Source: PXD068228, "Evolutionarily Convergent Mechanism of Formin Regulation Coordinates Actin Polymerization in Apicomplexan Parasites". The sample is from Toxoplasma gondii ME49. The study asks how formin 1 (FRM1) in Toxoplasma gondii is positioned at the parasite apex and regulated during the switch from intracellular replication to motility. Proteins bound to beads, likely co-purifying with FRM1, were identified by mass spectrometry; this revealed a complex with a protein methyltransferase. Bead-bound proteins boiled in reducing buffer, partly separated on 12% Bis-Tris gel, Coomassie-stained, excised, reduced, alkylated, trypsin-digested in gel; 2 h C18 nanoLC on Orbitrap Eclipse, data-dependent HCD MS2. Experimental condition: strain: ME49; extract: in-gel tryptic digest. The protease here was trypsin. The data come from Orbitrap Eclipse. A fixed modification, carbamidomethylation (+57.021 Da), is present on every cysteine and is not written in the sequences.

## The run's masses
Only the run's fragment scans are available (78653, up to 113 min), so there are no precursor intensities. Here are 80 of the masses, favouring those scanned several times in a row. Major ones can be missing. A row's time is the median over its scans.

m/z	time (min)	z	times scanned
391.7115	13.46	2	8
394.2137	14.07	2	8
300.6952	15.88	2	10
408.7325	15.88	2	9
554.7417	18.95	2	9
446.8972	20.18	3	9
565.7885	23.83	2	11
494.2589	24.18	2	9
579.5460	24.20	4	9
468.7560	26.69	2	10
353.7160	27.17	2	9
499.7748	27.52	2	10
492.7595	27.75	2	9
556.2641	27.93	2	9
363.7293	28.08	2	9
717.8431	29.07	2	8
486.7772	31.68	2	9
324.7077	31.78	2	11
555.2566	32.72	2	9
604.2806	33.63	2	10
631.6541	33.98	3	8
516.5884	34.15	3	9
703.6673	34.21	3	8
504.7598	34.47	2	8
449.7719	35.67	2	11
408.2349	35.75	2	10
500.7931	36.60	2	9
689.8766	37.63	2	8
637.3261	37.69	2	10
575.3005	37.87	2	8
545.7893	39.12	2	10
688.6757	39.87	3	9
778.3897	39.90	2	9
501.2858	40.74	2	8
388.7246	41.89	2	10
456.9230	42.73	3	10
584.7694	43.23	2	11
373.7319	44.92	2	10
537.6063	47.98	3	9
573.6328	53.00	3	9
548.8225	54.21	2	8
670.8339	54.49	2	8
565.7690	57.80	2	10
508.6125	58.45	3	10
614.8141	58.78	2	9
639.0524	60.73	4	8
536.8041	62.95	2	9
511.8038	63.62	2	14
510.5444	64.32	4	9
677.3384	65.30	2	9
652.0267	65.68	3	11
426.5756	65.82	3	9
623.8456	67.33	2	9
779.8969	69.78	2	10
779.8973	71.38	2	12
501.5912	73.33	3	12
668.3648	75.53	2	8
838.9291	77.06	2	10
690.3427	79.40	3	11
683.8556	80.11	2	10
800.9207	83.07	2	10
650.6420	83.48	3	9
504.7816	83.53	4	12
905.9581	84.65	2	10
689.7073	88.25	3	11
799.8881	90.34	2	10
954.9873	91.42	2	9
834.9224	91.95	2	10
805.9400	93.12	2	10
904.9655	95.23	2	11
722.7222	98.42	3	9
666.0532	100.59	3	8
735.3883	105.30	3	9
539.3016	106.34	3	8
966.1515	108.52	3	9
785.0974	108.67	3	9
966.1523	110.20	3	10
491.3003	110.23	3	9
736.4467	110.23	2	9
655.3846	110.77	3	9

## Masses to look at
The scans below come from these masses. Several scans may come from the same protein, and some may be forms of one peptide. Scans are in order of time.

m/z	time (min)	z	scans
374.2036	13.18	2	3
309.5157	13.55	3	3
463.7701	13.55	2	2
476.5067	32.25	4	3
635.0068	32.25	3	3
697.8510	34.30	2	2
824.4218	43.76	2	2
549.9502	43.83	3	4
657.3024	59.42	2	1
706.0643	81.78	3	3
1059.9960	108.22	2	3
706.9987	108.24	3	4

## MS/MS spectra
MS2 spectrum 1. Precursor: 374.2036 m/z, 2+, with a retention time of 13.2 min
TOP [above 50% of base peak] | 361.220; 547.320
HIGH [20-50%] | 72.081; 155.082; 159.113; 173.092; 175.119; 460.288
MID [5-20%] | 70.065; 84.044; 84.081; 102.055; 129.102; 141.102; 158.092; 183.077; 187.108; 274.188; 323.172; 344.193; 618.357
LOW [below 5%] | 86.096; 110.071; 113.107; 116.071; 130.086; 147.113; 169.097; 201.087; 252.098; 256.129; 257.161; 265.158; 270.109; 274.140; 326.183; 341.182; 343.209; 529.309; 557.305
Matched peaks: 361.220 y3; 547.320 y5; 159.113 internal-SV-28; 175.119 y1; 72.081 Imm-V; 460.288 y4; 173.092 a2; 183.077 b2-18; 187.108 internal-SV; 102.055 a1; 274.188 y2; 84.044 Imm-E-18; 344.193 y3-17; 618.357 y6; 158.092 y1-17; 257.161 y2-17; 270.109 b3-18; 529.309 y5-18; 201.087 b2; 256.129 internal-SVS-18; 265.158 y5-18^2; 274.140 internal-SVS; 169.097 internal-SV-18; 343.209 y3-18
Putative IDs:
* EASVSVR (99%)
Source protein: RNA helicase-1 (TGME49_210370, A0A125YV61)

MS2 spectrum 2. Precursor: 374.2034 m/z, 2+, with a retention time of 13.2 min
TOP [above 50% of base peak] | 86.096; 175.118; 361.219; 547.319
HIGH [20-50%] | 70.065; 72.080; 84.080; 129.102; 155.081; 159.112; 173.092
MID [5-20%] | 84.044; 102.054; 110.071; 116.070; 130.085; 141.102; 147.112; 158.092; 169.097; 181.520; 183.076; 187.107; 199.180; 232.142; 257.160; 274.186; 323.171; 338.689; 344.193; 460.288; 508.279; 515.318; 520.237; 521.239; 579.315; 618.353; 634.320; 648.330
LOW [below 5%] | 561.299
The same precursor as scan 1 and at about the same time. The peaks in common include that scan's y1, y2, y3, y4, y5 and y6.
Matched peaks: 361.219 y3; 175.118 y1; 547.319 y5; 159.112 internal-SV-28; 72.080 Imm-V; 173.092 a2; 460.288 y4; 187.107 internal-SV; 102.054 a1; 84.044 Imm-E-18; 183.076 b2-18; 158.092 y1-17; 169.097 internal-SV-18; 618.353 y6; 344.193 y3-17; 274.186 y2; 257.160 y2-17
Putative IDs:
* EASVSVR (99%)
Source protein: RNA helicase-1 (TGME49_210370, A0A125YV61)

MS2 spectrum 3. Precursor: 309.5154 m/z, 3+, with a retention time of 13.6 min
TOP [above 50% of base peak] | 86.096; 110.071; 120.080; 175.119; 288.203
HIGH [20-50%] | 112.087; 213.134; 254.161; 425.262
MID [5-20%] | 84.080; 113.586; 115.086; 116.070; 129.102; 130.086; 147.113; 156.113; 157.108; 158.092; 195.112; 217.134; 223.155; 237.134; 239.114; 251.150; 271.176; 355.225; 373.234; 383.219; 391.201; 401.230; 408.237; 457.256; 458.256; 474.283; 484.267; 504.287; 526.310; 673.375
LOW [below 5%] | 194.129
Matched peaks: 110.071 Imm-H; 120.080 Imm-F; 175.119 y1; 288.203 y2; 86.096 Imm-L/I; 254.161 b2; 425.262 y3; 112.087 Imm-R-17; 213.134 y3^2; 401.230 b3; 223.155 internal-HI-28; 237.134 b2-17; 373.234 a3; 526.310 y4; 271.176 y2-17; 158.092 y1-17; 157.108 y1-18; 383.219 b3-18; 251.150 internal-HI; 408.237 y3-17; 673.375 y5; 484.267 b4-18; 239.114 internal-TH
Putative IDs:
* RPFTHIR (99%)
Source protein: RNA helicase-1 (TGME49_210370, A0A125YV61)

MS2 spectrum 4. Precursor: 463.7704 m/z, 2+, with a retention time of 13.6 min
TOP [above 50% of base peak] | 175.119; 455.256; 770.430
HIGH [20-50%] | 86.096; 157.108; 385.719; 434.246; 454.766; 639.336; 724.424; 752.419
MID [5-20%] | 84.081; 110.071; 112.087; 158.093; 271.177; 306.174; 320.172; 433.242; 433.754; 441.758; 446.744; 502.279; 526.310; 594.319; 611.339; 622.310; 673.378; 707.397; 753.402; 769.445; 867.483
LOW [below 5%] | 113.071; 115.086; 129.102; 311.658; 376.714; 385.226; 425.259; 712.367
The same neutral mass as scan 3, at another charge and at about the same time. Recurring here: that scan's y1, y3, y4 and y5.
Matched peaks: 455.256 p-17^2; 770.430 y6; 175.119 y1; 639.336 b5; 454.766 p-18^2; 724.424 a6; 385.719 y6^2; 86.096 Imm-L/I; 752.419 b6; 157.108 y1-18; 112.087 Imm-R-17; 110.071 Imm-H; 320.172 b5^2; 622.310 b5-17; 673.378 y5; 526.310 y4; 611.339 a5; 753.402 y6-17; 158.093 y1-17; 502.279 b4; 271.177 y2-17; 425.259 y3; 376.714 b6^2; 311.658 b5-17^2
Putative IDs:
* RPFTHIR (99%)
Source protein: RNA helicase-1 (TGME49_210370, A0A125YV61)

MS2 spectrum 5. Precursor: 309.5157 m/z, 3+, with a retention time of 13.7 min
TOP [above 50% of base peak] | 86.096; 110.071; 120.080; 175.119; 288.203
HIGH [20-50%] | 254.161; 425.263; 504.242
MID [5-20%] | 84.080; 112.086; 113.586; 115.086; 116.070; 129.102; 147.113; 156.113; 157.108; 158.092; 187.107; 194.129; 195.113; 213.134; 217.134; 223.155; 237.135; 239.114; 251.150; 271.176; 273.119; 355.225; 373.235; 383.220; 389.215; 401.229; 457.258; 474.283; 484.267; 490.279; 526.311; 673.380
Same precursor as scan 3 and at about the same time. Recurring here: scan 3's b2, b3, y1, y2, y3, y3^2, y4 and y5.
Matched peaks: 110.071 Imm-H; 175.119 y1; 86.096 Imm-L/I; 120.080 Imm-F; 288.203 y2; 254.161 b2; 425.263 y3; 112.086 Imm-R-17; 213.134 y3^2; 401.229 b3; 223.155 internal-HI-28; 237.135 b2-17; 158.092 y1-17; 271.176 y2-17; 157.108 y1-18; 373.235 a3; 526.311 y4; 251.150 internal-HI; 383.220 b3-18; 239.114 internal-TH; 673.380 y5; 484.267 b4-18
Putative IDs:
* RPFTHIR (99%)
Source protein: RNA helicase-1 (TGME49_210370, A0A125YV61)

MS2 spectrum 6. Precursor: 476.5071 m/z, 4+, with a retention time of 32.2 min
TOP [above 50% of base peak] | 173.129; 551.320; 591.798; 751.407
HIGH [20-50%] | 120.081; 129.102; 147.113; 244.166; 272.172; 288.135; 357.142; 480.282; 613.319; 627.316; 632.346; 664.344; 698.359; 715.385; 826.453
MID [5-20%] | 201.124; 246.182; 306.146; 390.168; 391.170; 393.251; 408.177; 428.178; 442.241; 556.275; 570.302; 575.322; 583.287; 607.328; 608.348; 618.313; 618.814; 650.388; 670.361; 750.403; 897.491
Matched peaks: 551.320 y5; 591.798 b11^2; 698.359 b6; 627.316 b12^2; 480.282 y4; 826.453 b7; 357.142 internal-PGSD; 288.135 internal-ASF-18; 129.102 y1-18; 147.113 y1; 120.081 b2-17^2; 570.302 b5; 246.182 y2; 650.388 y6; 428.178 internal-PGSDA; 393.251 y3; 306.146 internal-ASF; 670.361 a6; 618.814 b12-18^2 13C; 618.313 b12-18^2; 583.287 b11-17^2; 442.241 b4
Putative IDs:
* VRDAQQKPGSDAVASFVK (99%)
Source protein: RNA helicase-1 (TGME49_210370, A0A125YV61)

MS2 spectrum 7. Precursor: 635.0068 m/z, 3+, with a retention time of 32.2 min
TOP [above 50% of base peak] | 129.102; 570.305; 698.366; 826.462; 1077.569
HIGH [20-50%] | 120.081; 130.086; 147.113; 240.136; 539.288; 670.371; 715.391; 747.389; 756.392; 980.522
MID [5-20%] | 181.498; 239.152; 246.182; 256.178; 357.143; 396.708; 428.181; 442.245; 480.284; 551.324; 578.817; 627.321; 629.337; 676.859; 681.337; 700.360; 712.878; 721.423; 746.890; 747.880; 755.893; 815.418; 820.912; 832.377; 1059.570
The same neutral mass as scan 6, at another charge and at about the same time. Shared peaks include that scan's b5, b6, b7, b12^2, y1, y2, y4 and y5.
Matched peaks: 1077.569 y11; 698.366 b6; 129.102 y1-18; 826.462 b7; 570.305 b5; 539.288 y11^2; 147.113 y1; 120.081 b2-17^2; 670.371 a6; 980.522 b9; 756.392 b15^2 13C; 747.389 b15-17^2; 130.086 y1-17; 442.245 b4; 357.143 internal-PGSD; 676.859 b13^2; 627.321 b12^2; 629.337 p-17^3; 755.893 b15^2; 239.152 b2-17; 746.890 b15-18^2; 246.182 y2; 428.181 internal-PGSDA; 1059.570 y11-18; 721.423 y7; 551.324 y5; 480.284 y4; 681.337 b6-17; 820.912 b16-17^2; 256.178 b2; 815.418 y16-18^2
Putative IDs:
* VRDAQQKPGSDAVASFVK (99%)
Source protein: RNA helicase-1 (TGME49_210370, A0A125YV61)

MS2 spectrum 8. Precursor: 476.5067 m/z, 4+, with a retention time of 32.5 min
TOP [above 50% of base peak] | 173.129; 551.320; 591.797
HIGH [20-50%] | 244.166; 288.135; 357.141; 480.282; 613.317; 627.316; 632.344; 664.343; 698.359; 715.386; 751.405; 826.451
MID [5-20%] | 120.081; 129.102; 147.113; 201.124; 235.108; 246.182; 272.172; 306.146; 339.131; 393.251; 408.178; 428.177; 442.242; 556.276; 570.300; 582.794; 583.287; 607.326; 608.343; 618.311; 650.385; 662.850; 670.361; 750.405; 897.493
Same neutral mass as scan 7, in a different charge state and at about the same time. Recurring here: that scan's b5, b6, b7, b12^2, y1, y2, y4 and y5.
Matched peaks: 551.320 y5; 591.797 b11^2; 627.316 b12^2; 698.359 b6; 480.282 y4; 826.451 b7; 357.141 internal-PGSD; 288.135 internal-ASF-18; 650.385 y6; 120.081 b2-17^2; 129.102 y1-18; 147.113 y1; 618.311 b12-18^2; 246.182 y2; 570.300 b5; 306.146 internal-ASF; 670.361 a6; 393.251 y3; 428.177 internal-PGSDA; 583.287 b11-17^2; 442.242 b4; 235.108 internal-SF; 582.794 b11-18^2
Putative IDs:
* VRDAQQKPGSDAVASFVK (99%)
Source protein: RNA helicase-1 (TGME49_210370, A0A125YV61)

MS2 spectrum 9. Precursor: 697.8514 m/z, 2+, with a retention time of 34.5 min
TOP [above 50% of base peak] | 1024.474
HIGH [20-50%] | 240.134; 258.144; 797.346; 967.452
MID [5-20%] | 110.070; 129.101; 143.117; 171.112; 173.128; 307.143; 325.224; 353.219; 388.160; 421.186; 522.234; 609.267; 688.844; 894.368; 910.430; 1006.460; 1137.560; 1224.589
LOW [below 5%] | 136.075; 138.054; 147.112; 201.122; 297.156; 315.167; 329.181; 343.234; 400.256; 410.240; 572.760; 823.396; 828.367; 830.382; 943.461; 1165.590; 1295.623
Matched peaks: 1024.474 y10; 797.346 y7; 967.452 y9; 258.144 b3; 240.134 b3-18; 173.128 internal-SI-28; 1224.589 y12; 171.112 b2; 1137.560 y11; 910.430 y8; 609.267 y5; 143.117 a2; 307.143 y2; 129.101 y1-18; 421.186 y3; 1006.460 y10-18; 522.234 y4; 688.844 p-18^2; 353.219 b4-18; 315.167 internal-SIGG; 147.112 y1; 410.240 b5-18; 1295.623 y13; 201.122 internal-SI; 329.181 internal-ASIG
Putative IDs:
* VASIGGITSSTNCK (99%)
Source protein: L-dopachrome isomerase (TGME49_290040, A0A125YP71)

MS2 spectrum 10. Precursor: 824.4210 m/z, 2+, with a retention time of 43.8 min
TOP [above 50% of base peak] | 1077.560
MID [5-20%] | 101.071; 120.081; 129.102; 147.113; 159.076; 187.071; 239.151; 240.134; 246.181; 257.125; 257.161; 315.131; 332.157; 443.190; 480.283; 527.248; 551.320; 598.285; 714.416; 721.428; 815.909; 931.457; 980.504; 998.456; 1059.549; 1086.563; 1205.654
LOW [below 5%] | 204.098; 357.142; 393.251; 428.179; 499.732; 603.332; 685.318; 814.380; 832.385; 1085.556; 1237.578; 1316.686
Compared with scan 8, this peptide measures about 255.17 Da lighter. The peaks in common include that scan's y1, y2, y3, y4 and y5. Moved by the same mass, divided by the ion's charge: scan 8's b4 to 187.071 (b2 here), b5 to 315.131 (b3 here), b6 to 443.190 (b4 here), b12^2 to 499.732 (b10^2 here).
Matched peaks: 1077.560 y11; 315.131 b3; 129.102 y1-18; 1205.654 y12; 187.071 b2; 551.320 y5; 101.071 Imm-Q; 257.125 internal-QQ; 1059.549 y11-18; 443.190 b4; 480.283 y4; 120.081 Imm-F; 721.428 y7; 980.504 y10; 257.161 internal-QK; 246.181 y2; 159.076 a2; 147.113 y1; 998.456 b10; 527.248 internal-PGSDAV; 815.909 p-17^2; 428.179 internal-PGSDA; 603.332 y12^2; 1237.578 b13-18; 499.732 b10^2; 357.142 internal-PGSD; 393.251 y3; 1316.686 y13-17
Putative IDs:
* DAQQKPGSDAVASFVK (99%)
Source protein: RNA helicase-1 (TGME49_210370, A0A125YV61)

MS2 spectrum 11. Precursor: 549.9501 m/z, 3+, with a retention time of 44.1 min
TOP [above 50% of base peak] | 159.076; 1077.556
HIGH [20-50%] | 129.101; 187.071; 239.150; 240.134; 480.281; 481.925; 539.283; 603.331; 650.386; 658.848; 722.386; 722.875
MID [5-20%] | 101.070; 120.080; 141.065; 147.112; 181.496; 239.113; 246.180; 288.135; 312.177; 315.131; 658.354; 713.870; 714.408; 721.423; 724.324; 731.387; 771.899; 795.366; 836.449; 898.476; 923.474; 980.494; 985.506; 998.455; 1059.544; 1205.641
The same neutral mass as scan 10, in a different charge state and at about the same time. Shared peaks include scan 10's y1, y2, y4, y7, y10, y11, y12 and y12^2.
Matched peaks: 1077.556 y11; 159.076 a2; 722.875 y14-17^2; 129.101 y1-18; 187.071 b2; 650.386 y6; 603.331 y12^2; 722.386 y14-18^2; 658.848 y13-17^2; 539.283 y11^2; 480.281 y4; 147.112 y1; 101.070 Imm-Q; 721.423 y7; 120.080 Imm-F; 658.354 y13-18^2; 980.494 y10; 246.180 y2; 315.131 b3; 998.455 b10; 795.366 b8-17; 836.449 y8; 923.474 y9; 1059.544 y11-18; 731.387 y14^2; 1205.641 y12
Putative IDs:
* DAQQKPGSDAVASFVK (99%)
Source protein: RNA helicase-1 (TGME49_210370, A0A125YV61)

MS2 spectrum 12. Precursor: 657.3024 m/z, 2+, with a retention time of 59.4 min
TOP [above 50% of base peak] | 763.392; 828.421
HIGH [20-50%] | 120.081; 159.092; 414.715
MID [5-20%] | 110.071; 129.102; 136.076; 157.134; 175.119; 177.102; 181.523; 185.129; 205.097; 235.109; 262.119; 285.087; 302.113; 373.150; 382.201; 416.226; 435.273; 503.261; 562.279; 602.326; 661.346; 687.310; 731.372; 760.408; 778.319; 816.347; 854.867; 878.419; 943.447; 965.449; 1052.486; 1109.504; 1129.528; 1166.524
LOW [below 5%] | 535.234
Matched peaks: 763.392 y6; 120.081 Imm-F; 1166.524 y11; 175.119 y1; 205.097 b2; 965.449 y8; 1109.504 y10; 878.419 y7; 382.201 y6^2; 1052.486 y9; 262.119 b3; 177.102 a2; 435.273 y3
Putative IDs:
* FGGSSDPCAFIR (99%)
Source protein: L-dopachrome isomerase (TGME49_290040, A0A125YP71)

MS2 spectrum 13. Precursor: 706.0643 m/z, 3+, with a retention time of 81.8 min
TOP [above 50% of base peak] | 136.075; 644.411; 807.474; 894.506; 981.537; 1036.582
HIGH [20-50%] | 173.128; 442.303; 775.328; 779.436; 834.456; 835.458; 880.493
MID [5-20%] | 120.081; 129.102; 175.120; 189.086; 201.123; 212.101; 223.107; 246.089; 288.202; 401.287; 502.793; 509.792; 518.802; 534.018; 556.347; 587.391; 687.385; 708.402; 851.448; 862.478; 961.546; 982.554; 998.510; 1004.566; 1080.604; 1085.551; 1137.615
Matched peaks: 644.411 y6; 981.537 y9; 1036.582 b11; 807.474 y7; 894.506 y8; 136.075 Imm-Y; 880.493 b9; 779.436 b8; 173.128 a2; 708.402 b7; 862.478 b9-18; 961.546 b10-18; 587.391 y5; 1137.615 y11; 201.123 b2; 175.120 y1; 1080.604 y10; 401.287 y3; 518.802 b11^2; 288.202 y2; 509.792 b11-18^2
Putative IDs:
* SLLVSHAATVGVSSYGSVLLR (99%)
Source protein: RNA helicase-1 (TGME49_210370, A0A125YV61)
Likely also present: STSQQNEIAASYFMNPVVK/3 at m/z 705.34, with 189.086 b2; 442.303 y4; 556.347 y5; 687.385 y6; 775.328 b7; 834.456 y7

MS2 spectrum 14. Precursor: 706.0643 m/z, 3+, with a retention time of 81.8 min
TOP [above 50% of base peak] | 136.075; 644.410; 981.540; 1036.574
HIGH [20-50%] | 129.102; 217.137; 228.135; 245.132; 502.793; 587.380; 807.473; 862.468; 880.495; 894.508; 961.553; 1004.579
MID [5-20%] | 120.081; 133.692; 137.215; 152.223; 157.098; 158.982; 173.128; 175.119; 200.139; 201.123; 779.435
The same precursor as scan 13 and at about the same time. The peaks in common include that scan's b9, b11, y1, y5, y6, y7, y8 and y9.
Matched peaks: 644.410 y6; 981.540 y9; 1036.574 b11; 136.075 Imm-Y; 894.508 y8; 807.473 y7; 862.468 b9-18; 961.553 b10-18; 129.102 internal-VG-28; 587.380 y5; 880.495 b9; 201.123 b2; 173.128 a2; 175.119 y1; 779.435 b8; 157.098 internal-VG
Putative IDs:
* SLLVSHAATVGVSSYGSVLLR (99%)
Source protein: RNA helicase-1 (TGME49_210370, A0A125YV61)

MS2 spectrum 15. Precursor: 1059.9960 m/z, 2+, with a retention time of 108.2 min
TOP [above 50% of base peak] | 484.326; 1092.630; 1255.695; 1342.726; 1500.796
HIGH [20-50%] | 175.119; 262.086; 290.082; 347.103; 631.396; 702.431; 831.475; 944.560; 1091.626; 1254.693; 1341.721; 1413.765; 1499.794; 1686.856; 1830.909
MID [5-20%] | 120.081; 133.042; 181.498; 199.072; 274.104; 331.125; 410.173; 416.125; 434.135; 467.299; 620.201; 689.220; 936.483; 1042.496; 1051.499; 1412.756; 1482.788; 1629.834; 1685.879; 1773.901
Matched peaks: 484.326 y4; 1091.626 y9; 1341.721 y11; 944.560 y8; 702.431 y6; 831.475 y7; 290.082 b2; 631.396 y5; 1254.693 y10; 347.103 b3; 1499.794 y13; 262.086 a2; 175.119 y1; 1412.756 y12; 434.135 b4; 120.081 Imm-F; 133.042 a1; 467.299 y4-17; 620.201 b6; 416.125 b4-18; 689.220 b7-18; 274.104 internal-EGS; 331.125 internal-EGSG
Putative IDs:
* CEGSGESASYFLEAFPVLR (99%)
Source protein: RNA helicase-1 (TGME49_210370, A0A125YV61)

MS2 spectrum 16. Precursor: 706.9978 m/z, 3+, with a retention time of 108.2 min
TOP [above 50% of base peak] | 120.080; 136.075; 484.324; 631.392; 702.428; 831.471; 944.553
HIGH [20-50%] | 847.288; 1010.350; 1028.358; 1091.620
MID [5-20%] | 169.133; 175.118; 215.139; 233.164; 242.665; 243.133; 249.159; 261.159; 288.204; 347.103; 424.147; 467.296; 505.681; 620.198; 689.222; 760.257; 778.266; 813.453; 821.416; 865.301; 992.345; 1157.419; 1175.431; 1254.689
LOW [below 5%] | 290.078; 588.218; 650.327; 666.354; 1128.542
The same neutral mass as scan 15, at another charge and at about the same time. Recurring here: that scan's y1, y4, y5, y6, y7, y8, y9 and y10.
Matched peaks: 831.471 y7; 702.428 y6; 484.324 y4; 120.080 Imm-F; 944.553 y8; 136.075 Imm-Y; 631.392 y5; 847.288 b9-18; 1091.620 y9; 1028.358 b10; 1010.350 b10-18; 1175.431 b11; 175.118 y1; 233.164 internal-FL-28; 865.301 b9; 1157.419 b11-18; 467.296 y4-17; 620.198 b6; 243.133 internal-LE; 242.665 y4^2; 813.453 y7-18; 778.266 b8; 689.222 b7-18; 347.103 b3; 261.159 internal-FL; 215.139 internal-LE-28; 288.204 y2; 760.257 b8-18; 1254.689 y10; 290.078 b2
Putative IDs:
* CEGSGESASYFLEAFPVLR (99%)
Source protein: RNA helicase-1 (TGME49_210370, A0A125YV61)

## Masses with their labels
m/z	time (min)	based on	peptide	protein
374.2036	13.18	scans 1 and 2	EASVSVR	RNA helicase-1 (A0A125YV61)
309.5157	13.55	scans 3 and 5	RPFTHIR	RNA helicase-1 (A0A125YV61)
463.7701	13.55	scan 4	RPFTHIR	RNA helicase-1 (A0A125YV61)
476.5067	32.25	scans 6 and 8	VRDAQQKPGSDAVASFVK	RNA helicase-1 (A0A125YV61)
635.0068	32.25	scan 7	VRDAQQKPGSDAVASFVK	RNA helicase-1 (A0A125YV61)
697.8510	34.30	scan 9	VASIGGITSSTNCK	L-dopachrome isomerase (A0A125YP71)
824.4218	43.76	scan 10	DAQQKPGSDAVASFVK	RNA helicase-1 (A0A125YV61)
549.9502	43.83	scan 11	DAQQKPGSDAVASFVK	RNA helicase-1 (A0A125YV61)
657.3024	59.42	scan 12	FGGSSDPCAFIR	L-dopachrome isomerase (A0A125YP71)
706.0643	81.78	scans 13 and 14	SLLVSHAATVGVSSYGSVLLR	RNA helicase-1 (A0A125YV61)
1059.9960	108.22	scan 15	CEGSGESASYFLEAFPVLR	RNA helicase-1 (A0A125YV61)
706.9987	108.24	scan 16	CEGSGESASYFLEAFPVLR	RNA helicase-1 (A0A125YV61)

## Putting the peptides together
- Scans 1, 2, 3, 4, 5, 6, 7, 8, 10, 11, 13, 14, 15 and 16: 6 peptides of RNA helicase-1 (TGME49_210370, A0A125YV61). These scans cover residues 100-106, 149-166, 206-245 and 249-255 of its 479 residues.
- Scans 9 and 12: 2 peptides of L-dopachrome isomerase (TGME49_290040, A0A125YP71). These scans cover residues 51-76 of its 116 residues.